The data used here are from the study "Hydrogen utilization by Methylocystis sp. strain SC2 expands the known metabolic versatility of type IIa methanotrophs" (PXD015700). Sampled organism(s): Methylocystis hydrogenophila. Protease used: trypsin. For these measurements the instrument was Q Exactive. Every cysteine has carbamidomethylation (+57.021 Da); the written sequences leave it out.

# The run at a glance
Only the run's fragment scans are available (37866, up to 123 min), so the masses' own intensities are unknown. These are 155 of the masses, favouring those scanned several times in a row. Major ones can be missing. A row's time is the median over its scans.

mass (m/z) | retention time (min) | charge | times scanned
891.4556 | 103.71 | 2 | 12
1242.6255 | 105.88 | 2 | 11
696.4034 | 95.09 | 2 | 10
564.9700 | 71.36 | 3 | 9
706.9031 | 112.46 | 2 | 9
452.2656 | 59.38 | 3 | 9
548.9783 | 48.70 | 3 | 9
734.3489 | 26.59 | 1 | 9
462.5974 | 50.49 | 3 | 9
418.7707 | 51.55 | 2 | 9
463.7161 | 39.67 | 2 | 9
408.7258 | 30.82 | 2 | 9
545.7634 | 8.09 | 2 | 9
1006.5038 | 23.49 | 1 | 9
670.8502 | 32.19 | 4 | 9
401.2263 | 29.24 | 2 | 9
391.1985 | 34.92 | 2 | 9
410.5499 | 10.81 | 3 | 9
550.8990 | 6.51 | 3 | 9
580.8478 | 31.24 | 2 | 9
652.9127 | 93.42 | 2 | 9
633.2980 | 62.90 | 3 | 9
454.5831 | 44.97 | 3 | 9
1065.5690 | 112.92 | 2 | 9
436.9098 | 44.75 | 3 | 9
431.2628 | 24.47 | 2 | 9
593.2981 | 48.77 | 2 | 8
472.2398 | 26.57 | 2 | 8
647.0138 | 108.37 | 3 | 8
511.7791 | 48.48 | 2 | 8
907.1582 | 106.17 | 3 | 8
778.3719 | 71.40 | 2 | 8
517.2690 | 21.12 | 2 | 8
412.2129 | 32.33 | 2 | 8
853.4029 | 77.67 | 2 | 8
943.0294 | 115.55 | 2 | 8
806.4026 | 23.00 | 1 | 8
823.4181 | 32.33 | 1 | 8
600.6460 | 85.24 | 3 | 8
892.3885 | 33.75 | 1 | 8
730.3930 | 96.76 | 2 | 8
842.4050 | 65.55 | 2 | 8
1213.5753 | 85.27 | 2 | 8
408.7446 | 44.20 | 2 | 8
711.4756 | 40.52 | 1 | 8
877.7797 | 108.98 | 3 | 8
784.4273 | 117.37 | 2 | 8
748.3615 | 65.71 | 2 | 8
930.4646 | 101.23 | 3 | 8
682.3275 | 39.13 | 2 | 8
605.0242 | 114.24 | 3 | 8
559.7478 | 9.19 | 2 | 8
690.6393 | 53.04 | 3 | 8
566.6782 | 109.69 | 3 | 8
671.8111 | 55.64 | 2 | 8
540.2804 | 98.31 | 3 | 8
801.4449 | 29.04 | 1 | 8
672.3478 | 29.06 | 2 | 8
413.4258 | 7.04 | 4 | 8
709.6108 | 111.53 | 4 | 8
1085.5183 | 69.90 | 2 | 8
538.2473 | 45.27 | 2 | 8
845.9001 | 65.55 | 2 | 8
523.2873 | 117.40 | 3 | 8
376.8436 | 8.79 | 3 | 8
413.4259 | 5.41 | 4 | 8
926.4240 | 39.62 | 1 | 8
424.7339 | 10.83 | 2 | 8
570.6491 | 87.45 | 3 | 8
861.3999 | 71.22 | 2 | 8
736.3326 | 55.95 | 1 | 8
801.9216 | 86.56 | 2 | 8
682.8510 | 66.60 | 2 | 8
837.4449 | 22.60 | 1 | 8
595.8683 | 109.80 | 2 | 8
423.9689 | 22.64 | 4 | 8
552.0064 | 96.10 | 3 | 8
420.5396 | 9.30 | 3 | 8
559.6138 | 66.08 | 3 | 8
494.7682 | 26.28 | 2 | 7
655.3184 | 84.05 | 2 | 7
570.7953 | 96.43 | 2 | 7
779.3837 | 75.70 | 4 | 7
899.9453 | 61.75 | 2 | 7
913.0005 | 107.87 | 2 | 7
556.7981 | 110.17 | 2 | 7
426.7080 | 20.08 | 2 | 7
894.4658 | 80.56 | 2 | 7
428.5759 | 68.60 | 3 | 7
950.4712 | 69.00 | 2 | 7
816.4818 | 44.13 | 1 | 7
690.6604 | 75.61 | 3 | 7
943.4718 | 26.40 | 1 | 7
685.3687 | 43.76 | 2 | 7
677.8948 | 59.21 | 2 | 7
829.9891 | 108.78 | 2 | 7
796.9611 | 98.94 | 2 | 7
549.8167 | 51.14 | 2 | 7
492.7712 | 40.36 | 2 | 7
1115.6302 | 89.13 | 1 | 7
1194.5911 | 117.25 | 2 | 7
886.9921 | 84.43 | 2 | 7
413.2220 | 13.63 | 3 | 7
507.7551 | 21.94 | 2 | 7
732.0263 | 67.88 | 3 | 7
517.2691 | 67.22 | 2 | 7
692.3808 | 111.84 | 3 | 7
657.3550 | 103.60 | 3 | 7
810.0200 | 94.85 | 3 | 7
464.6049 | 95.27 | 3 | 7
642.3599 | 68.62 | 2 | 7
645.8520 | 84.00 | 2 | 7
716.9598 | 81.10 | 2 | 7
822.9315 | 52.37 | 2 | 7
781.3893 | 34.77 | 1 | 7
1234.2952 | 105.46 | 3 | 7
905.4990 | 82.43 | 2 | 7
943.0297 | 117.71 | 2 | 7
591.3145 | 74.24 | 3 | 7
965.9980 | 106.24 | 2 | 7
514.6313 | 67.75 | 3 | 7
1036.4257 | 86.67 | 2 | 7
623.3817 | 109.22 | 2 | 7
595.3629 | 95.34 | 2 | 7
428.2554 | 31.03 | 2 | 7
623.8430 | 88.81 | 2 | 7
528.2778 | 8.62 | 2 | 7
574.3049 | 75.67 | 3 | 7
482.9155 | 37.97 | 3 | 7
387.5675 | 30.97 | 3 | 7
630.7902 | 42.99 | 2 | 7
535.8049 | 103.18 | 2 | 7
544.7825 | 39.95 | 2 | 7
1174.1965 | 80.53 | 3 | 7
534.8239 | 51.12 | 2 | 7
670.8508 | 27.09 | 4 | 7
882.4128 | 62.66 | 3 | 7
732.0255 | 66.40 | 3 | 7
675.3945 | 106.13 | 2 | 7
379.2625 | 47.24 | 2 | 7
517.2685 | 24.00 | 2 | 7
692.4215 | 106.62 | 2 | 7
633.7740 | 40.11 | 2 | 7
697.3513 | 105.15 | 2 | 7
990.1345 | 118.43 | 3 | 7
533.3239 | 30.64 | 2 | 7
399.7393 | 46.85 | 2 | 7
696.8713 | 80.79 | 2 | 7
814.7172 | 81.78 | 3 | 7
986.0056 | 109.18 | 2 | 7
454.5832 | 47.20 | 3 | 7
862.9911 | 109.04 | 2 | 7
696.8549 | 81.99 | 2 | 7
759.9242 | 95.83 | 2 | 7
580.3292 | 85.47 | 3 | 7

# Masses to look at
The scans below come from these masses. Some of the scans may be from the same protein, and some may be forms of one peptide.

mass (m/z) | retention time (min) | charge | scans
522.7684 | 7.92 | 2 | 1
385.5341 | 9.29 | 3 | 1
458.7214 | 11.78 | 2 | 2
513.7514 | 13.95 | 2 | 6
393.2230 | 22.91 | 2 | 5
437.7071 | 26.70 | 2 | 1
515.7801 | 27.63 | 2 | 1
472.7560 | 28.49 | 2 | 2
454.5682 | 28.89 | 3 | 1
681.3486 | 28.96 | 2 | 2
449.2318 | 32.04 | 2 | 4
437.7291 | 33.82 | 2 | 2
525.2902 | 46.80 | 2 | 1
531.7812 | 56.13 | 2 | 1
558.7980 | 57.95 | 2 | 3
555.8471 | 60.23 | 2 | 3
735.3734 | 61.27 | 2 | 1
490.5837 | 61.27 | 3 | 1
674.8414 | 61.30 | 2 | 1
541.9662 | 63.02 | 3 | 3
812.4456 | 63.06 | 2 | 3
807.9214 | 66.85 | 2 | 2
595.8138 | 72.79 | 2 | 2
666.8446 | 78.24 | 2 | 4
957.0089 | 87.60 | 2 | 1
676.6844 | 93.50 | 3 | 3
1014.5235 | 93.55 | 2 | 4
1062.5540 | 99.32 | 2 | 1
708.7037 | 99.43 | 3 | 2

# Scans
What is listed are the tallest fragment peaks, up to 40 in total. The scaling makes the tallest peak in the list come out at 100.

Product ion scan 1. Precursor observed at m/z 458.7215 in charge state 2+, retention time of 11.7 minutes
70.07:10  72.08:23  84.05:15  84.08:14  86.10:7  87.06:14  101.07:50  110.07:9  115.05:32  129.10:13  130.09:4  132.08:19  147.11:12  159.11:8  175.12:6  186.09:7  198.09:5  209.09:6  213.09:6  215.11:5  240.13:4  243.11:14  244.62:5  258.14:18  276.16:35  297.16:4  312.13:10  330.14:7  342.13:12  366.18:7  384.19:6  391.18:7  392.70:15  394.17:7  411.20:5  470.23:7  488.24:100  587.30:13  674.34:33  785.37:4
Suggested sequence: GGQSVPDEK
Match confidence: confident, 99%
What each peak is: imm. P (70.07) | imm. V (72.08) | imm. E-H2O (84.05) | imm. K-NH3 (84.08) | a2 (87.06) | imm. Q (101.07) | b2 (115.05) | y1-H2O (129.10) | y1-NH3 (130.09) | y1 (147.11) | int. GQ (186.09) | int. PD (213.09) | a3 (215.11) | b3 (243.11) | y4^2 (244.62) | y2-H2O (258.14) | y2 (276.16) | b4-H2O (312.13) | b4 (330.14) | int. PDE (342.13) | y3 (391.18) | y7-H2O^2 (392.70) | b5-H2O (411.20) | y4-H2O (470.23) | y4 (488.24) | y5 (587.30) | y6 (674.34) | y7-NH3 (785.37)

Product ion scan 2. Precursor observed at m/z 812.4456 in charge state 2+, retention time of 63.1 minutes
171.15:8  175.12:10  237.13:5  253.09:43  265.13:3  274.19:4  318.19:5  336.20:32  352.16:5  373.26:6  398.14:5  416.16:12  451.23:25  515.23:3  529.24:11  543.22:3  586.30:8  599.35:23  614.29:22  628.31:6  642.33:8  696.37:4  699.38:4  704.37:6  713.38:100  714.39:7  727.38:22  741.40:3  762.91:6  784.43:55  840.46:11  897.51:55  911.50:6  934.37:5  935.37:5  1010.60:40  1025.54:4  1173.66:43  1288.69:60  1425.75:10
Suggested sequence: VVHDYLIANPEVVR
Match confidence: confident, 99%
What each peak is: a2 (171.15) | y1 (175.12) | int. VH (237.13) | int. HD (253.09) | y2 (274.19) | b3-H2O (318.19) | b3 (336.20) | int. VHD (352.16) | y3 (373.26) | int. HDY (416.16) | b4 (451.23) | int. VHDY (515.23) | int. HDYL (529.24) | a5 (586.30) | y5 (599.35) | b5 (614.29) | y6-NH3 (696.37) | a6 (699.38) | y12-H2O^2 (704.37) | b6 (727.38) | y13^2 (762.91) | y7 (784.43) | b7 (840.46) | y8 (897.51) | b8 (911.50) | y9 (1010.60) | b9 (1025.54) | y10 (1173.66) | y11 (1288.69) | y12 (1425.75)

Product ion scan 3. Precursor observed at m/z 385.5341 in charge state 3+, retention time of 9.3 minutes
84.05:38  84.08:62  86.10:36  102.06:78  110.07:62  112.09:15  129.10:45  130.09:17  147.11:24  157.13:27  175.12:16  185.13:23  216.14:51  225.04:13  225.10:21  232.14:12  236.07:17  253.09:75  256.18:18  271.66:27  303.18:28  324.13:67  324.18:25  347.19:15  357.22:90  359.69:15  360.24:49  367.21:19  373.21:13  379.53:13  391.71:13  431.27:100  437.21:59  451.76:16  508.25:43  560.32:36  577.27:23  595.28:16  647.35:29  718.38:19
Suggested sequence: DHALASEAGRK
Match confidence: confident, 99%
What each peak is: imm. E-H2O (84.05) | imm. K-NH3 (84.08) | imm. L/I (86.10) | imm. E (102.06) | imm. H (110.07) | imm. R-NH3 (112.09) | y1-H2O (129.10) | y1-NH3 (130.09) | y1 (147.11) | int. AL-CO (157.13) | int. AL (185.13) | y4^2 (216.14) | a2 (225.10) | b2 (253.09) | y5-H2O^2 (271.66) | b3 (324.13) | y6^2 (324.18) | y10^3 (347.19) | y7^2 (359.69) | y3 (360.24) | p-H2O^3 (379.53) | y4 (431.27) | b4 (437.21) | y9^2 (451.76) | b5 (508.25) | y5 (560.32) | b6-H2O (577.27) | b6 (595.28) | y6 (647.35) | y7 (718.38)

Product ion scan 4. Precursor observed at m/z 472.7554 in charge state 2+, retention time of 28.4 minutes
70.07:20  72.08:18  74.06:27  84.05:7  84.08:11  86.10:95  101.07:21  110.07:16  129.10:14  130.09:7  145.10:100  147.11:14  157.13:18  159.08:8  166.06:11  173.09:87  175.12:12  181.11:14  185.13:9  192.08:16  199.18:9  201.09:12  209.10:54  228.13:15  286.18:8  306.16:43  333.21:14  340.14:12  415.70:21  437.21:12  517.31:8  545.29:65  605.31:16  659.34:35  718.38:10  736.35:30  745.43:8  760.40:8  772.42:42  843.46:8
Suggested sequence: TALNPDSVK
Match confidence: confident, 99%
What each peak is: imm. P (70.07) | imm. V (72.08) | a1 (74.06) | imm. K-NH3 (84.08) | imm. L/I (86.10) | y1-H2O (129.10) | y1-NH3 (130.09) | a2 (145.10) | y1 (147.11) | int. AL-CO (157.13) | b2 (173.09) | int. AL (185.13) | int. LN (228.13) | b3 (286.18) | y3 (333.21) | y5 (545.29) | y6 (659.34) | y7 (772.42) | y8 (843.46)

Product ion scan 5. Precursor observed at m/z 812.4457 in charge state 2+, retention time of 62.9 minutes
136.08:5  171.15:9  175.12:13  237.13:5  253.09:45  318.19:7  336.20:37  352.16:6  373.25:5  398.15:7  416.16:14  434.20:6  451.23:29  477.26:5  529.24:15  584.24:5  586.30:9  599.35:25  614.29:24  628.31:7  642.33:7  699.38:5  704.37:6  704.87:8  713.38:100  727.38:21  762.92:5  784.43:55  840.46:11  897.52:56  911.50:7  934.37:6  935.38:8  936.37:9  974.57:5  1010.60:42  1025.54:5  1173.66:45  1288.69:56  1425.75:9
The same precursor as scan 2 and at about the same time. The peaks in common include that scan's y5, y7, y8, y9, y10, y11, y12 and y13^2.
Suggested sequence: VVHDYLIANPEVVR
Match confidence: confident, 99%
What each peak is: imm. Y (136.08) | a2 (171.15) | y1 (175.12) | int. VH (237.13) | int. HD (253.09) | b3-H2O (318.19) | b3 (336.20) | int. VHD (352.16) | y3 (373.25) | int. HDY (416.16) | b4 (451.23) | int. HDYL (529.24) | a5 (586.30) | y5 (599.35) | b5 (614.29) | a6 (699.38) | y12-H2O^2 (704.37) | y12-NH3^2 (704.87) | b6 (727.38) | y13^2 (762.92) | y7 (784.43) | b7 (840.46) | y8 (897.52) | b8 (911.50) | y9 (1010.60) | b9 (1025.54) | y10 (1173.66) | y11 (1288.69) | y12 (1425.75)

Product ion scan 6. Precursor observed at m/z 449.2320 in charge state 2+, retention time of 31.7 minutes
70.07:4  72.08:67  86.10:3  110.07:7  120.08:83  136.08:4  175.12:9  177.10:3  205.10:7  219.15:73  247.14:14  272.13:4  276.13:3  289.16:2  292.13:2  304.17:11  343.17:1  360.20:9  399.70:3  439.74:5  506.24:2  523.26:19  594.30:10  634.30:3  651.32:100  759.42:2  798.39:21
Suggested sequence: VFGAYANR
Match confidence: confident, 99%
What each peak is: imm. V (72.08) | imm. F (120.08) | imm. Y (136.08) | y1 (175.12) | int. FG-CO (177.10) | int. FG (205.10) | a2 (219.15) | b2 (247.14) | y2-NH3 (272.13) | int. FGA (276.13) | y2 (289.16) | int. GAY (292.13) | b3 (304.17) | y3-NH3 (343.17) | y3 (360.20) | y7^2 (399.70) | y4-NH3 (506.24) | y4 (523.26) | y5 (594.30) | y6-NH3 (634.30) | y6 (651.32) | y7 (798.39)

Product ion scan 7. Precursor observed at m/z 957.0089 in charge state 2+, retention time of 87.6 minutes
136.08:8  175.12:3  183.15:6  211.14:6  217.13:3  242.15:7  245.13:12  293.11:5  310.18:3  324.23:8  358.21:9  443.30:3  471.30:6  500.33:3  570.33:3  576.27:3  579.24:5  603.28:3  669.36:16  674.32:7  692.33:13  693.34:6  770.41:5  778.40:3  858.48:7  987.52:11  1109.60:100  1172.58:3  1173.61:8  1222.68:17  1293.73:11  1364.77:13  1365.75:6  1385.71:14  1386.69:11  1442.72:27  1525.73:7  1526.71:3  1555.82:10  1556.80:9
Suggested sequence: FPILGPDSVEAAQVATAAR
Match confidence: fairly confident, 90%
What each peak is: y1 (175.12) | a2 (217.13) | b2 (245.13) | int. PIL (324.23) | b3 (358.21) | a4 (443.30) | b4 (471.30) | y6-H2O (570.33) | y14^2 (693.34) | y8-NH3 (770.41) | y16^2 (778.40) | y9 (858.48) | y10 (987.52) | y12 (1173.61) | y14 (1385.71) | y15 (1442.72) | y16 (1555.82)

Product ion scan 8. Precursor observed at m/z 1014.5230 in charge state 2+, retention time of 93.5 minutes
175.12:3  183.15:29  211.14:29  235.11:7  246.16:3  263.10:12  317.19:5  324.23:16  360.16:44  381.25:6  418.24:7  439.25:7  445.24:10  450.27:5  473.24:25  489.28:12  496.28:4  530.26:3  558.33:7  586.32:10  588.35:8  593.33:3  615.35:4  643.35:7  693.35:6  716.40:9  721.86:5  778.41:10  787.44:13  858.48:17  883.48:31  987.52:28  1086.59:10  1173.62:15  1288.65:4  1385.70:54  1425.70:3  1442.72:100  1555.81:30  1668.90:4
Against scan 7, the neutral mass is about 115.03 Da heavier. Shared peaks include scan 7's y9, y10, y12, y14, y14^2, y15, y16 and y16^2. Moved by the same mass: that scan's b2 to 360.16 (b3 here), b3 to 473.24 (b4 here), b4 to 586.32 (b5 here).
Suggested sequence: DFPILGPDSVEAAQVATAAR
Match confidence: confident, 99%
What each peak is: y1 (175.12) | int. PI-CO (183.15) | int. PI (211.14) | a2 (235.11) | y2 (246.16) | b2 (263.10) | y3 (317.19) | int. PIL (324.23) | b3 (360.16) | int. PILG (381.25) | y4 (418.24) | a4 (445.24) | b4 (473.24) | y5 (489.28) | a5 (558.33) | b5 (586.32) | y6 (588.35) | int. PILGPD (593.33) | a6 (615.35) | b6 (643.35) | y14^2 (693.35) | y7 (716.40) | y15^2 (721.86) | y16^2 (778.41) | y8 (787.44) | y9 (858.48) | y18^2 (883.48) | y10 (987.52) | y11 (1086.59) | y12 (1173.62) | y13 (1288.65) | y14 (1385.70) | y15-NH3 (1425.70) | y15 (1442.72) | y16 (1555.81) | y17 (1668.90)

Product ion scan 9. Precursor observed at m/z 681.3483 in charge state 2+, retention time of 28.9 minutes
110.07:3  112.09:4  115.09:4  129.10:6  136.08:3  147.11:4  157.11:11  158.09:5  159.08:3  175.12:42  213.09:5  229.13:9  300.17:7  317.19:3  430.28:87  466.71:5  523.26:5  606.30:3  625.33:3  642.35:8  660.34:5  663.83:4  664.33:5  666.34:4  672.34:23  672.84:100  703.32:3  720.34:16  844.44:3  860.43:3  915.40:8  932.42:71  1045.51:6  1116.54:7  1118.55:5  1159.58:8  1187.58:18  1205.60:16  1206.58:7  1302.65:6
Suggested sequence: RSFSQNPDLAAR
Match confidence: confident, 99%
What each peak is: imm. R-NH3 (112.09) | y1-H2O (157.11) | y1-NH3 (158.09) | y1 (175.12) | int. PD (213.09) | y2-NH3 (229.13) | y3-NH3 (300.17) | y3 (317.19) | y4 (430.28) | b8^2 (466.71) | b9^2 (523.26) | b5 (606.30) | y6-NH3 (625.33) | y6 (642.35) | p-H2O^2 (672.34) | p-NH3^2 (672.84) | b6-NH3 (703.32) | b6 (720.34) | b8-NH3 (915.40) | b8 (932.42) | b9 (1045.51) | b10 (1116.54) | y10 (1118.55) | a11 (1159.58) | b11 (1187.58) | y11 (1205.60)

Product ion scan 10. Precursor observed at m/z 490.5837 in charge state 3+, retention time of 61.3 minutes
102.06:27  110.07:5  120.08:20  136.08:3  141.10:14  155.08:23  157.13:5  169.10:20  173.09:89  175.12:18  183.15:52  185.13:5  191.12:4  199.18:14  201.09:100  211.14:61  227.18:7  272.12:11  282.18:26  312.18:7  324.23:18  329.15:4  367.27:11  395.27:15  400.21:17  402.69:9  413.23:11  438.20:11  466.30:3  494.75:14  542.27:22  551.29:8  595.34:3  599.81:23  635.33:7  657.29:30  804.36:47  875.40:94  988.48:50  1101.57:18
Suggested sequence: AEAPLIAFDETHR
Match confidence: confident, 99%
What each peak is: imm. E (102.06) | imm. H (110.07) | imm. F (120.08) | int. AP-CO (141.10) | int. IA-CO (157.13) | int. AP (169.10) | a2 (173.09) | y1 (175.12) | int. PL-CO (183.15) | int. IA (185.13) | int. LI-CO (199.18) | b2 (201.09) | int. PL (211.14) | int. LI (227.18) | b3 (272.12) | int. APL (282.18) | y2 (312.18) | int. PLI (324.23) | y5^2 (329.15) | int. APLI (395.27) | y10^3 (400.21) | y6^2 (402.69) | y3 (413.23) | y7^2 (438.20) | y8^2 (494.75) | y4 (542.27) | y9^2 (551.29) | b6 (595.34) | y10^2 (599.81) | y11^2 (635.33) | y5 (657.29) | y6 (804.36) | y7 (875.40) | y8 (988.48) | y9 (1101.57)

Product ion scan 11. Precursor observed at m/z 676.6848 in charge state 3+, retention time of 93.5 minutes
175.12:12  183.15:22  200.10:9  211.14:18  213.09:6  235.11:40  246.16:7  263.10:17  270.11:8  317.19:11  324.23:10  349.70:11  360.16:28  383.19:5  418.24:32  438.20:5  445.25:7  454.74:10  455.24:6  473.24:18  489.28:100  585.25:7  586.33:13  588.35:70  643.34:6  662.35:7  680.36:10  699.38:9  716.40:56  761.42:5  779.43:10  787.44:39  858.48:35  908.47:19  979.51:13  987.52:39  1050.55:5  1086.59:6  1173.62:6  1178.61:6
Same neutral mass as scan 8, at another charge and at about the same time. Shared peaks include that scan's y5, y6, y7, y8, y9, y10, y11 and y12.
Suggested sequence: DFPILGPDSVEAAQVATAAR
Match confidence: confident, 99%
What each peak is: y1 (175.12) | int. PI-CO (183.15) | int. AQ (200.10) | int. PI (211.14) | int. PD (213.09) | a2 (235.11) | y2 (246.16) | b2 (263.10) | int. GPD (270.11) | y3 (317.19) | int. PIL (324.23) | y7-H2O^2 (349.70) | b3 (360.16) | int. LGPD (383.19) | y4 (418.24) | a4 (445.25) | b4 (473.24) | y5 (489.28) | b5 (586.33) | y6 (588.35) | b6 (643.34) | y7-NH3 (699.38) | y7 (716.40) | y8 (787.44) | y9 (858.48) | y10 (987.52) | y11 (1086.59) | y12 (1173.62)

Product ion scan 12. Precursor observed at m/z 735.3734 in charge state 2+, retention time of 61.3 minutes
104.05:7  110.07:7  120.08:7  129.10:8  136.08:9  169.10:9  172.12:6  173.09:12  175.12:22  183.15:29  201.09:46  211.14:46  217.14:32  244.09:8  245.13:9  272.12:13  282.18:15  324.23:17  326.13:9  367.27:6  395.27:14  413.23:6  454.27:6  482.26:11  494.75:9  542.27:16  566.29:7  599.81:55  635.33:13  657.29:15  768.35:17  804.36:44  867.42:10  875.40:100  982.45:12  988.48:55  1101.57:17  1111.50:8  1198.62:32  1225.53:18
Same neutral mass as scan 10, at another charge and at about the same time. Recurring here: scan 10's y5, y6, y7, y8, y8^2, y9, y10^2 and y11^2.
Suggested sequence: AEAPLIAFDETHR
Match confidence: confident, 99%
What each peak is: imm. H (110.07) | imm. F (120.08) | int. AP (169.10) | a2 (173.09) | y1 (175.12) | int. PL-CO (183.15) | b2 (201.09) | int. PL (211.14) | b3 (272.12) | int. APL (282.18) | int. PLI (324.23) | int. APLI (395.27) | y3 (413.23) | a5 (454.27) | b5 (482.26) | y8^2 (494.75) | y4 (542.27) | y10^2 (599.81) | y11^2 (635.33) | y5 (657.29) | y6 (804.36) | y7 (875.40) | y8 (988.48) | y9 (1101.57) | y10 (1198.62)
Likely co-fragmented peptide: MLNEDVSDLYDR, charge 2, m/z 735.33; its peaks: b2 (245.13) | y4 (566.29) | y6 (768.35) | y7 (867.42) | y8 (982.45) | y9 (1111.50) | y10 (1225.53)

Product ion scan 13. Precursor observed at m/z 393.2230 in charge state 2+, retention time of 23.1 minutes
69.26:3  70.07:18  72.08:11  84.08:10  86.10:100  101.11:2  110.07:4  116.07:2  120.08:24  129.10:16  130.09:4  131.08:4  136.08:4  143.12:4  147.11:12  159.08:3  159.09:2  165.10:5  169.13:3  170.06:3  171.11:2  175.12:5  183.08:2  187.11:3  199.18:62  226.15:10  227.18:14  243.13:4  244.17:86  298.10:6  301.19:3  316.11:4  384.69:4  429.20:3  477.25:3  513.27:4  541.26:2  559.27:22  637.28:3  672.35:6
Suggested sequence: LIEADPK
Match confidence: fairly confident, 95%
What each peak is: imm. P (70.07) | imm. K-NH3 (84.08) | imm. L/I (86.10) | imm. K (101.11) | y1-H2O (129.10) | y1-NH3 (130.09) | y1 (147.11) | a2 (199.18) | y2-H2O (226.15) | b2 (227.18) | int. IE (243.13) | y2 (244.17) | int. EAD-H2O (298.10) | int. EAD (316.11) | int. IEAD (429.20) | y5-H2O (541.26) | y5 (559.27) | y6 (672.35)

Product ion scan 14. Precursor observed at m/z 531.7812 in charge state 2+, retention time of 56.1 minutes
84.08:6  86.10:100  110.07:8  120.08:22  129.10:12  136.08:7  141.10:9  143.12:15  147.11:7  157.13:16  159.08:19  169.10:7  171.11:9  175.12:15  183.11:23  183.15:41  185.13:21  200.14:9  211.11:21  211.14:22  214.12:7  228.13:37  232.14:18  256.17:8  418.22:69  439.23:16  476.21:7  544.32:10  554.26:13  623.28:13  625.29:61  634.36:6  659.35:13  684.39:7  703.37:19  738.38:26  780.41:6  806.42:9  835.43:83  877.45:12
Suggested sequence: LNPLADYTR
Match confidence: confident, 99%
What each peak is: imm. L/I (86.10) | imm. Y (136.08) | int. LA-CO (157.13) | y1 (175.12) | int. PL-CO (183.15) | int. LA (185.13) | a2 (200.14) | b2-NH3 (211.11) | int. PL (211.14) | b2 (228.13) | y7^2 (418.22) | y3 (439.23) | y4 (554.26) | y5 (625.29) | y6 (738.38) | y7 (835.43)

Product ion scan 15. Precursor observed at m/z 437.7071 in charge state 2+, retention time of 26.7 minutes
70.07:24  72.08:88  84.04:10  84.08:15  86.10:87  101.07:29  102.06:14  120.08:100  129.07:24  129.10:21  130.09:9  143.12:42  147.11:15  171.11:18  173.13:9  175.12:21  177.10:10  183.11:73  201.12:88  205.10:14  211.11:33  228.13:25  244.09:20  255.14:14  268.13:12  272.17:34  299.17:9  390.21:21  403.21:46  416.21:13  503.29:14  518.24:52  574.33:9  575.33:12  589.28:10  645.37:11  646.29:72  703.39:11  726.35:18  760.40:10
Suggested sequence: EVGADMPR
Match confidence: confident, 99%
What each peak is: imm. P (70.07) | imm. V (72.08) | imm. E-H2O (84.04) | int. GA-CO (101.07) | a1 (102.06) | int. GA (129.07) | y1 (175.12) | a2 (201.12) | b2-H2O (211.11) | int. GAD (244.09) | y2-NH3 (255.14) | b3-H2O (268.13) | y2 (272.17) | y3 (403.21) | y4 (518.24) | y5 (589.28)
Likely co-fragmented peptide: LNAAIGASR, charge 2, m/z 436.75; its peaks: b2 (228.13) | b3 (299.17) | y4 (390.21) | y5 (503.29) | y6 (574.33) | y7 (645.37)

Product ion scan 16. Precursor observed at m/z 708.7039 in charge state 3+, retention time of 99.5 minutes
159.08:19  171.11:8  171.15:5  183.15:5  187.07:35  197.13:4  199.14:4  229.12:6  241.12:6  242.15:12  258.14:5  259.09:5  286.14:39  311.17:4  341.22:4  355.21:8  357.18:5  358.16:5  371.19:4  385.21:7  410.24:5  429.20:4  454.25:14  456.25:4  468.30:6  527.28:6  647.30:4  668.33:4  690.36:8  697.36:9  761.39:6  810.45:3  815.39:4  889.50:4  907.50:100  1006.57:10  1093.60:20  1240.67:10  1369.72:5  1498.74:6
Suggested sequence: DAVVAAVEEFSVPINDLHAK
Match confidence: confident, 99%
What each peak is: a2 (159.08) | int. AV (171.11) | int. VV-CO (171.15) | b2 (187.07) | int. VP (197.13) | int. VV (199.14) | int. VE (229.12) | int. VAA (242.15) | a3 (258.14) | int. EE (259.09) | b3 (286.14) | int. AVVA (341.22) | y3 (355.21) | int. VEE (358.16) | int. AAVE (371.19) | b4 (385.21) | y8^2 (454.25) | b5 (456.25) | y4 (468.30) | b6 (527.28) | int. PINDLH (690.36) | y6 (697.36) | y7 (810.45) | y8 (907.50) | y9 (1006.57) | y10 (1093.60) | y11 (1240.67) | y12 (1369.72) | y13 (1498.74)

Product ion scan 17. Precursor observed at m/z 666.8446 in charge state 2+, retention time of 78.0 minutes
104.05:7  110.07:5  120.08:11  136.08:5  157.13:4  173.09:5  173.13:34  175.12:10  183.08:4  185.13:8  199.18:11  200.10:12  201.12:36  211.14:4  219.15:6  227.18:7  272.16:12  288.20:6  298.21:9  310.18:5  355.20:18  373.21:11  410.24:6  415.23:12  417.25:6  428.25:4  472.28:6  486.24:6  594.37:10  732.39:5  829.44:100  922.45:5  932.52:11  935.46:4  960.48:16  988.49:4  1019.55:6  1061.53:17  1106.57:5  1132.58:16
Suggested sequence: SLATMPSLDELR
Match confidence: confident, 99%
What each peak is: imm. M (104.05) | int. LA-CO (157.13) | int. AT (173.09) | a2 (173.13) | y1 (175.12) | int. LA (185.13) | b2 (201.12) | b3 (272.16) | y2 (288.20) | b4-H2O (355.20) | b4 (373.21) | y7^2 (415.23) | y3 (417.25) | b5-H2O (486.24) | y6 (732.39) | y7 (829.44) | y8 (960.48) | y9 (1061.53) | y10 (1132.58)
Likely co-fragmented peptide: LIALSEAYPDLK, charge 2, m/z 666.87; its peaks: b2 (227.18) | b3 (298.21) | y4 (472.28) | y8 (922.45) | y10 (1106.57)

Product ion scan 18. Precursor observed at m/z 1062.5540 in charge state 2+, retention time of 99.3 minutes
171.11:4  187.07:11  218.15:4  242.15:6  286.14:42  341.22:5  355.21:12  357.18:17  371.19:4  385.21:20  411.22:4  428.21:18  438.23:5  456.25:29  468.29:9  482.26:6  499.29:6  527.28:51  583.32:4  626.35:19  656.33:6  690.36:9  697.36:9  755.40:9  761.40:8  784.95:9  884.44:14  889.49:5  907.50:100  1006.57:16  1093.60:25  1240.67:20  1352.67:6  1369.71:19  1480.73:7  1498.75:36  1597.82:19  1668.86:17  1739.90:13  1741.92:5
Same neutral mass as scan 16, in a different charge state and at about the same time. Shared peaks include scan 16's y4, y6, y8, y9, y10, y11, y12 and y13.
Suggested sequence: DAVVAAVEEFSVPINDLHAK
Match confidence: confident, 99%
What each peak is: int. AV (171.11) | b2 (187.07) | y2 (218.15) | int. VAA (242.15) | b3 (286.14) | int. AVVA (341.22) | y3 (355.21) | int. AAVE (371.19) | b4 (385.21) | b5-H2O (438.23) | b5 (456.25) | y4 (468.29) | a6 (499.29) | b6 (527.28) | y5 (583.32) | b7 (626.35) | int. PINDLH (690.36) | y6 (697.36) | b8 (755.40) | b9 (884.44) | y8-H2O (889.49) | y8 (907.50) | y9 (1006.57) | y10 (1093.60) | y11 (1240.67) | y12 (1369.71) | y13 (1498.75) | y14 (1597.82) | y15 (1668.86) | y16 (1739.90)

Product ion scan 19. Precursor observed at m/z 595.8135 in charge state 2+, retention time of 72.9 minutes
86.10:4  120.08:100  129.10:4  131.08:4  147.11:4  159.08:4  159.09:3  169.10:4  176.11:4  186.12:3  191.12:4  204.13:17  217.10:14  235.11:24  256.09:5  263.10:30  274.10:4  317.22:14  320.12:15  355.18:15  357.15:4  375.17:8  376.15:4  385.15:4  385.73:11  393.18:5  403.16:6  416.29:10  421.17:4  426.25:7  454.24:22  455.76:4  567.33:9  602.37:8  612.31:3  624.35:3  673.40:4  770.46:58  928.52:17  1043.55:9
Suggested sequence: FDGTPAWVIGK
Match confidence: confident, 99%
What each peak is: imm. L/I (86.10) | imm. F (120.08) | y1-H2O (129.10) | int. GT-CO (131.08) | y1 (147.11) | int. GT (159.08) | imm. W (159.09) | int. PA (169.10) | y2-H2O (186.12) | y2 (204.13) | a2 (235.11) | int. DGT-H2O (256.09) | b2 (263.10) | int. DGT (274.10) | y3 (317.22) | b3 (320.12) | int. PAW (355.18) | y7^2 (385.73) | a4 (393.18) | b4-H2O (403.16) | y4 (416.29) | b4 (421.17) | int. PAWV (454.24) | y9-H2O^2 (455.76) | int. PAWVI (567.33) | y5 (602.37) | int. PAWVIG (624.35) | y6 (673.40) | y7 (770.46) | y9 (928.52) | y10 (1043.55)

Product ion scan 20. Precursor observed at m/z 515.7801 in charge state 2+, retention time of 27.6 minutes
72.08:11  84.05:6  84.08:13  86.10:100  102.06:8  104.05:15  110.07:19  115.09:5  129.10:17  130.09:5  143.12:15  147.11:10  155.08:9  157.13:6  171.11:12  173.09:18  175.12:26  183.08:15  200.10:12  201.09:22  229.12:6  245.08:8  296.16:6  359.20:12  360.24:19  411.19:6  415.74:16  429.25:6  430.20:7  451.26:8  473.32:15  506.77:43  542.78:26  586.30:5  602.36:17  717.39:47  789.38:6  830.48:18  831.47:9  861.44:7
Suggested sequence: EAIDELGKR
Match confidence: confident, 99%
What each peak is: imm. E-H2O (84.05) | imm. K-NH3 (84.08) | imm. L/I (86.10) | a1 (102.06) | int. LG-CO (143.12) | int. LG (171.11) | a2 (173.09) | y1 (175.12) | b2-H2O (183.08) | b2 (201.09) | int. ID (229.12) | int. DE (245.08) | b3-H2O (296.16) | y6^2 (359.20) | y3 (360.24) | b4-H2O (411.19) | y7^2 (415.74) | y8^2 (451.26) | y4 (473.32) | p-H2O^2 (506.77) | y5 (602.36) | y6 (717.39) | y7 (830.48)

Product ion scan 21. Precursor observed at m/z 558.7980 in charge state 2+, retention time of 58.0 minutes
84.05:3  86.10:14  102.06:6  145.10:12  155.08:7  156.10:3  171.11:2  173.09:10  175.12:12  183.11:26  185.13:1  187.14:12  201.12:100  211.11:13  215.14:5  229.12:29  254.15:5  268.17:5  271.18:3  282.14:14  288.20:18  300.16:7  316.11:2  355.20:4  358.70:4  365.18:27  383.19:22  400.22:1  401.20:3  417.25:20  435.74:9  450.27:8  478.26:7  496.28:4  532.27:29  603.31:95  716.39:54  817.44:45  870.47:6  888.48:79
Suggested sequence: EVATLADELR
Match confidence: confident, 99%
What each peak is: imm. E-H2O (84.05) | imm. L/I (86.10) | a1 (102.06) | int. AT-CO (145.10) | int. AT-H2O (155.08) | int. VA (171.11) | int. AT (173.09) | y1 (175.12) | int. LA (185.13) | int. TL-CO (187.14) | a2 (201.12) | b2-H2O (211.11) | int. TL (215.14) | b2 (229.12) | y2-NH3 (271.18) | b3-H2O (282.14) | y2 (288.20) | b3 (300.16) | int. ADE (316.11) | y6^2 (358.70) | b4-H2O (383.19) | y3-NH3 (400.22) | b4 (401.20) | y3 (417.25) | y8-H2O^2 (435.74) | b5-H2O (496.28) | y4 (532.27) | y5 (603.31) | y6 (716.39) | y7 (817.44) | y8-H2O (870.47) | y8 (888.48)

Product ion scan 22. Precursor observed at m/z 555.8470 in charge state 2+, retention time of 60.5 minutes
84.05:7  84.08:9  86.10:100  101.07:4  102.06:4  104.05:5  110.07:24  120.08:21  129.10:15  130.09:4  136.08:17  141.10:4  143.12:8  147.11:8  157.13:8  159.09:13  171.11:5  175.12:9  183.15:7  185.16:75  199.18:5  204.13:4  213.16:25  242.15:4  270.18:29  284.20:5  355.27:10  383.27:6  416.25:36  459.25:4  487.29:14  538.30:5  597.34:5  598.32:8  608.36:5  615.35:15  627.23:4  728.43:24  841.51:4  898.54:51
Suggested sequence: LVGLIQAPATK
Match confidence: confident, 99%
What each peak is: imm. Q-NH3 (84.05) | imm. K-NH3 (84.08) | imm. L/I (86.10) | imm. Q (101.07) | y1-H2O (129.10) | y1-NH3 (130.09) | int. GL-CO (143.12) | y1 (147.11) | int. GL (171.11) | a2 (185.16) | b2 (213.16) | int. IQ (242.15) | b3 (270.18) | int. GLI (284.20) | a4 (355.27) | b4 (383.27) | y4 (416.25) | y5 (487.29) | y6-H2O (597.34) | y6-NH3 (598.32) | y6 (615.35) | y7 (728.43) | y8 (841.51) | y9 (898.54)

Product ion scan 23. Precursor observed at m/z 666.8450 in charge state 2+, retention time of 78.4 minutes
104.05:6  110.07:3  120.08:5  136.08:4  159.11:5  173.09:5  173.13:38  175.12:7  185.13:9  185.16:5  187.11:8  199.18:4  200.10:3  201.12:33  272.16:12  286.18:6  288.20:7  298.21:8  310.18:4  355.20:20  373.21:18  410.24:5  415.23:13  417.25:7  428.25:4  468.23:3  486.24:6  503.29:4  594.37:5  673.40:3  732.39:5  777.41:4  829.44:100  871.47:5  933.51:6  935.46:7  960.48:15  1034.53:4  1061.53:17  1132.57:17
The same precursor as scan 17 and at about the same time. Shared peaks include that scan's y2, y3, y6, y7, y7^2, y8, y9 and y10.
Suggested sequence: SLATMPSLDELR
Match confidence: confident, 99%
What each peak is: imm. M (104.05) | int. AT (173.09) | a2 (173.13) | y1 (175.12) | int. LA (185.13) | b2 (201.12) | b3 (272.16) | int. LAT (286.18) | y2 (288.20) | b4-H2O (355.20) | b4 (373.21) | y7^2 (415.23) | y3 (417.25) | b5-H2O (486.24) | y6 (732.39) | y7 (829.44) | y8 (960.48) | y9 (1061.53) | y10 (1132.57)

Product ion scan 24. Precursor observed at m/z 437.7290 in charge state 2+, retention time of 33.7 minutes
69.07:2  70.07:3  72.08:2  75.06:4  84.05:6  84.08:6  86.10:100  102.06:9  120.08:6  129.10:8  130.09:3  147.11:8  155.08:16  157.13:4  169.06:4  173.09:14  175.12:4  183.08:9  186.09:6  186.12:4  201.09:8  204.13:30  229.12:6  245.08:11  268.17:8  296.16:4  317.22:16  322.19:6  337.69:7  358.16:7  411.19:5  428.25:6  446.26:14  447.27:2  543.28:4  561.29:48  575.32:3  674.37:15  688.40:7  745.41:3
Against scan 20, the neutral mass is about 156.10 Da lighter. The peaks in common include that scan's b2. Moved by the same mass: scan 20's y3 to 204.13 (y2 here), y4 to 317.22 (y3 here), y5 to 446.26 (y4 here), y6 to 561.29 (y5 here), y7 to 674.37 (y6 here).
Suggested sequence: EAIDELGK
Match confidence: confident, 99%
What each peak is: imm. E-H2O (84.05) | imm. K-NH3 (84.08) | imm. L/I (86.10) | a1 (102.06) | y1-H2O (129.10) | y1-NH3 (130.09) | y1 (147.11) | a2 (173.09) | b2-H2O (183.08) | y2-H2O (186.12) | b2 (201.09) | y2 (204.13) | int. ID (229.12) | int. DE (245.08) | b3-H2O (296.16) | y3 (317.22) | y6^2 (337.69) | int. IDE (358.16) | b4-H2O (411.19) | y4-H2O (428.25) | y4 (446.26) | y5-H2O (543.28) | y5 (561.29) | y6 (674.37) | y7 (745.41)

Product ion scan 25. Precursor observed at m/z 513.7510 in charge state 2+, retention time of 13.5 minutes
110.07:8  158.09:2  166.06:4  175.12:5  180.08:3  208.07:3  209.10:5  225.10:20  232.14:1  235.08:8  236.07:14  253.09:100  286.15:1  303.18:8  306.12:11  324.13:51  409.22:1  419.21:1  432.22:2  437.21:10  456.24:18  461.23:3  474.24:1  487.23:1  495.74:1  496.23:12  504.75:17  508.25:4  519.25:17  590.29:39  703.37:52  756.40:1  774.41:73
Compared with scan 3, this peptide measures about 128.09 Da lighter. Recurring here: that scan's b2, b3, b4 and b5. Shifted by that mass: that scan's y3 to 232.14 (y2 here), y4 to 303.18 (y3 here), y5 to 432.22 (y4 here), y6 to 519.25 (y5 here), y7 to 590.29 (y6 here).
Suggested sequence: DHALASEAGR
Match confidence: confident, 99%
What each peak is: imm. H (110.07) | y1-NH3 (158.09) | y1 (175.12) | int. HA (209.10) | a2 (225.10) | y2 (232.14) | b2-H2O (235.08) | b2 (253.09) | y3-NH3 (286.15) | y3 (303.18) | b3-H2O (306.12) | b3 (324.13) | a4 (409.22) | b4-H2O (419.21) | y4 (432.22) | b4 (437.21) | y9^2 (456.24) | p-H2O^2 (504.75) | b5 (508.25) | y5 (519.25) | y6 (590.29) | y7 (703.37) | y8-H2O (756.40) | y8 (774.41)

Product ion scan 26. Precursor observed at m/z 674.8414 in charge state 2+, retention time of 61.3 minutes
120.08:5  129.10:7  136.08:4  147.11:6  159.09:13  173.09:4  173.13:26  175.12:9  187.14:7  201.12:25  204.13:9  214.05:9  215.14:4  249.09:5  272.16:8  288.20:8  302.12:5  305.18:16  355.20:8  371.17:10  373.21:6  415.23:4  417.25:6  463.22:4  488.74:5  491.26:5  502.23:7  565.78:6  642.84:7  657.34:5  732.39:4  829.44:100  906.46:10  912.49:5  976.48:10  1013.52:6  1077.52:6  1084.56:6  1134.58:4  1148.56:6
Against scan 23, the neutral mass is about 15.99 Da heavier. Recurring here: scan 23's b3, b4, y1, y2, y3, y6, y7 and y7^2. Moved by the same mass: that scan's y8 to 976.48, y9 to 1077.52, y10 to 1148.56.
Suggested sequence: SLATM[Oxidation]PSLDELR
Match confidence: confident, 99%
What each peak is: int. AT (173.09) | a2 (173.13) | y1 (175.12) | b2 (201.12) | int. TM[Oxidation] (249.09) | b3 (272.16) | y2 (288.20) | b4-H2O (355.20) | b4 (373.21) | y7^2 (415.23) | y3 (417.25) | y8^2 (488.74) | b5-H2O (502.23) | y10-H2O^2 (565.78) | p-CH4SO^2 (642.84) | y6 (732.39) | y7 (829.44) | y8 (976.48) | y9-CH4SO (1013.52) | y9 (1077.52) | y10-CH4SO (1084.56) | y10 (1148.56)

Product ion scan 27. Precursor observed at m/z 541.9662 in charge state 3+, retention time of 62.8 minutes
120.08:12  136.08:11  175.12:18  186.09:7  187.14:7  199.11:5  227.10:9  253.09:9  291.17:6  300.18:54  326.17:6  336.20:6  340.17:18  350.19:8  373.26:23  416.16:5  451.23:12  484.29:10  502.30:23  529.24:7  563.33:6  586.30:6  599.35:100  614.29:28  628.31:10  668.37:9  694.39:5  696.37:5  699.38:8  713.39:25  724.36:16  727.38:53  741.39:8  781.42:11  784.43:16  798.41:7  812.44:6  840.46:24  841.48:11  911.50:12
Same neutral mass as scan 5, in a different charge state and at about the same time. Recurring here: scan 5's b5, b6, b7, b8, y1, y3, y5 and y7.
Suggested sequence: VVHDYLIANPEVVR
Match confidence: confident, 99%
What each peak is: imm. Y (136.08) | y1 (175.12) | int. AN (186.09) | int. PE-CO (199.11) | int. PE (227.10) | int. HD (253.09) | y5-H2O^2 (291.17) | y5^2 (300.18) | int. PEV (326.17) | b3 (336.20) | y3 (373.26) | int. HDY (416.16) | b4 (451.23) | y4-H2O (484.29) | y4 (502.30) | int. HDYL (529.24) | a5 (586.30) | y5 (599.35) | b5 (614.29) | y6-NH3 (696.37) | a6 (699.38) | y6 (713.39) | b6 (727.38) | y7 (784.43) | b7 (840.46) | b8 (911.50)

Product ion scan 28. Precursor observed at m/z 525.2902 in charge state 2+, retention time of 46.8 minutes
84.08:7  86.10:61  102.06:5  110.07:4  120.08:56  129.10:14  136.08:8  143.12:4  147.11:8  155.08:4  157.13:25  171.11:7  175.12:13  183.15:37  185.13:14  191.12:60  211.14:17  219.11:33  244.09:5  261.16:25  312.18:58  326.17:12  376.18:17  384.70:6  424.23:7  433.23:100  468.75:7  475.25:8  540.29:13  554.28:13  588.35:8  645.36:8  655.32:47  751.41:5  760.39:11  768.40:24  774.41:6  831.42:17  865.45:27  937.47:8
Suggested sequence: LAPLDLDHR
Match confidence: confident, 99%
What each peak is: imm. L/I (86.10) | imm. H (110.07) | a2 (157.13) | y1 (175.12) | int. PL-CO (183.15) | b2 (185.13) | int. PL (211.14) | y2 (312.18) | int. PLD (326.17) | y6^2 (384.70) | y7-H2O^2 (424.23) | y7^2 (433.23) | y8^2 (468.75) | y4 (540.29) | int. PLDLD (554.28) | y5 (655.32) | y6 (768.40) | y7 (865.45)

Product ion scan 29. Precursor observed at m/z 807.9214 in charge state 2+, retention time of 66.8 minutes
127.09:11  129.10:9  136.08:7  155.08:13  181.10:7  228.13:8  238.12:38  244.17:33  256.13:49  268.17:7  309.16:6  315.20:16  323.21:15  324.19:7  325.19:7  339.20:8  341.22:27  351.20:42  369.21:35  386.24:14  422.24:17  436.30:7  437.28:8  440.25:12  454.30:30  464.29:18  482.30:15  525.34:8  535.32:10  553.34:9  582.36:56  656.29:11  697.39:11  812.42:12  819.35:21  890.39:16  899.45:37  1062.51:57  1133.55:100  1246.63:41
Suggested sequence: GPTLIAYSDDPVAAPK
Match confidence: confident, 99%
What each peak is: a2 (127.09) | y1-H2O (129.10) | imm. Y (136.08) | b2 (155.08) | a3 (228.13) | b3-H2O (238.12) | y2 (244.17) | b3 (256.13) | int. PVA (268.17) | y3 (315.20) | int. PVAA (339.20) | a4 (341.22) | b4-H2O (351.20) | b4 (369.21) | y4 (386.24) | a5 (454.30) | b5-H2O (464.29) | b5 (482.30) | a6 (525.34) | b6-H2O (535.32) | b6 (553.34) | y6 (582.36) | y7 (697.39) | y8 (812.42) | y9 (899.45) | y10 (1062.51) | y11 (1133.55) | y12 (1246.63)

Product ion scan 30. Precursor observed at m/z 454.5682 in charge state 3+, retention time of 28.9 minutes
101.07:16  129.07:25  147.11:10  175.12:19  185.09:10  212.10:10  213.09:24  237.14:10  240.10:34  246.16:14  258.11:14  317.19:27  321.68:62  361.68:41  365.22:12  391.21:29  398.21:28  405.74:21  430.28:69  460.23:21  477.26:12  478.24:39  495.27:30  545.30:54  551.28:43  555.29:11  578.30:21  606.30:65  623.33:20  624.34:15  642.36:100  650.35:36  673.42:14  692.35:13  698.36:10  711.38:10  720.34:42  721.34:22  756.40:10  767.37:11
Same neutral mass as scan 9, in a different charge state and at about the same time. Shared peaks include scan 9's b5, b6, y1, y3, y4 and y6.
Suggested sequence: RSFSQNPDLAAR
Match confidence: confident, 99%
What each peak is: imm. Q (101.07) | y1 (175.12) | int. PD-CO (185.09) | int. NP (212.10) | int. PD (213.09) | y2 (246.16) | y3 (317.19) | y6^2 (321.68) | b3 (391.21) | y4 (430.28) | b4-H2O (460.23) | b4 (478.24) | y5 (545.30) | a5 (578.30) | b5 (606.30) | y6-H2O (624.34) | y6 (642.36) | a6 (692.35) | b6 (720.34) | y7 (756.40)

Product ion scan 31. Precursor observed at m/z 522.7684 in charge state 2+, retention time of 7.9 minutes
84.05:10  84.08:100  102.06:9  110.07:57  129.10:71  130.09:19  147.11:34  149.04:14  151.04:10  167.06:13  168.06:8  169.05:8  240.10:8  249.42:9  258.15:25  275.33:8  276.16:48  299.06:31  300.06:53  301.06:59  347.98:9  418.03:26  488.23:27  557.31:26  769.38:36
Relative to scan 1, the neutral mass is about 128.09 Da heavier. Shared peaks include scan 1's y1, y2 and y4.
Suggested sequence: KGGQSVPDEK
Match confidence: leaning, 80%
What each peak is: imm. E-H2O (84.05) | imm. K-NH3 (84.08) | imm. E (102.06) | y1-H2O (129.10) | y1-NH3 (130.09) | y1 (147.11) | y2-H2O (258.15) | y2 (276.16) | y4 (488.23) | b6 (557.31) | b8 (769.38)

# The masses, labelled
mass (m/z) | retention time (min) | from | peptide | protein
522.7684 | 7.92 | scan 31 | KGGQSVPDEK (uncertain) | General stress protein (A0A3G8M9A6), if the peptide is right
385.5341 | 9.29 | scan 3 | DHALASEAGRK | General stress protein (A0A3G8M9A6)
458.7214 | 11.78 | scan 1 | GGQSVPDEK | General stress protein (A0A3G8M9A6)
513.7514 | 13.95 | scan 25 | DHALASEAGR | General stress protein (A0A3G8M9A6)
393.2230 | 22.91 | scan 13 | LIEADPK | DsbA family protein (A0ABX6EI06)
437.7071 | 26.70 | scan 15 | EVGADMPR | DsbA family protein (A0ABX6EI06)
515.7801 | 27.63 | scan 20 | EAIDELGKR | DsbA family protein (A0ABX6EI06)
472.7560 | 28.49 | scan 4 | TALNPDSVK | rplJ
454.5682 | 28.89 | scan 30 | RSFSQNPDLAAR | General stress protein (A0A3G8M9A6)
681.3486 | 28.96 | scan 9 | RSFSQNPDLAAR | General stress protein (A0A3G8M9A6)
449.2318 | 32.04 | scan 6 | VFGAYANR | rplJ
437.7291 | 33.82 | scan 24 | EAIDELGK | DsbA family protein (A0ABX6EI06)
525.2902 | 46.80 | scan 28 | LAPLDLDHR | cysH
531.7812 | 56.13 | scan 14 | LNPLADYTR | cysH
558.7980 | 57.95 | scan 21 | EVATLADELR | DsbA family protein (A0ABX6EI06)
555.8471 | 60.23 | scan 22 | LVGLIQAPATK | rplJ
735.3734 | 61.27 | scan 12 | AEAPLIAFDETHR | cysH
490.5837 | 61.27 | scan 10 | AEAPLIAFDETHR | cysH
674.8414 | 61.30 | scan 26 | SLATM[Oxidation]PSLDELR | rplJ
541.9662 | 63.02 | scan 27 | VVHDYLIANPEVVR | DsbA family protein (A0ABX6EI06)
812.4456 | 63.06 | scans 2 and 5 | VVHDYLIANPEVVR | DsbA family protein (A0ABX6EI06)
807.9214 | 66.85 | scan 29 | GPTLIAYSDDPVAAPK | rplJ
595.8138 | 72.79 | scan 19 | FDGTPAWVIGK | DsbA family protein (A0ABX6EI06)
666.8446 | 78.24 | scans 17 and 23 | SLATMPSLDELR | rplJ
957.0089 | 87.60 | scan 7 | FPILGPDSVEAAQVATAAR | DsbA family protein (A0ABX6EI06)
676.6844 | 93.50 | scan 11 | DFPILGPDSVEAAQVATAAR | DsbA family protein (A0ABX6EI06)
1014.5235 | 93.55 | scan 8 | DFPILGPDSVEAAQVATAAR | DsbA family protein (A0ABX6EI06)
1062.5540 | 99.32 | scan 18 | DAVVAAVEEFSVPINDLHAK | cysH
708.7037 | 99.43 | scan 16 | DAVVAAVEEFSVPINDLHAK | cysH

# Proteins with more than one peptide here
- Scans 1, 3, 9, 25 and 30: 4 peptides of General stress protein (EHO51_14410, A0A3G8M9A6, Methylocystis rosea). These scans cover residues 26-46 and 65-75 of its 92 residues. Scan 31 may belong here too.
- Scans 2, 5, 7, 8, 11, 13, 15, 19, 20, 21, 24 and 27: 9 peptides of DsbA family protein (F7D13_02950, A0ABX6EI06, Methylocystis rosea). These scans cover residues 46-68, 127-133, 140-159, 192-199 and 215-235 of its 262 residues.
- Scans 4, 6, 17, 22, 23, 26 and 29: 5 peptides of Large ribosomal subunit protein uL10 (rplJ, A0A3G8M165, Methylocystis rosea). These scans cover residues 76-91, 113-133, 136-146 and 161-168 of its 171 residues.
- Scans 10, 12, 14, 16, 18 and 28: 4 peptides of Adenosine 5'-phosphosulfate reductase (cysH, A0A3G8M4T3, Methylocystis rosea). These scans cover residues 13-21, 150-162 and 166-194 of its 249 residues.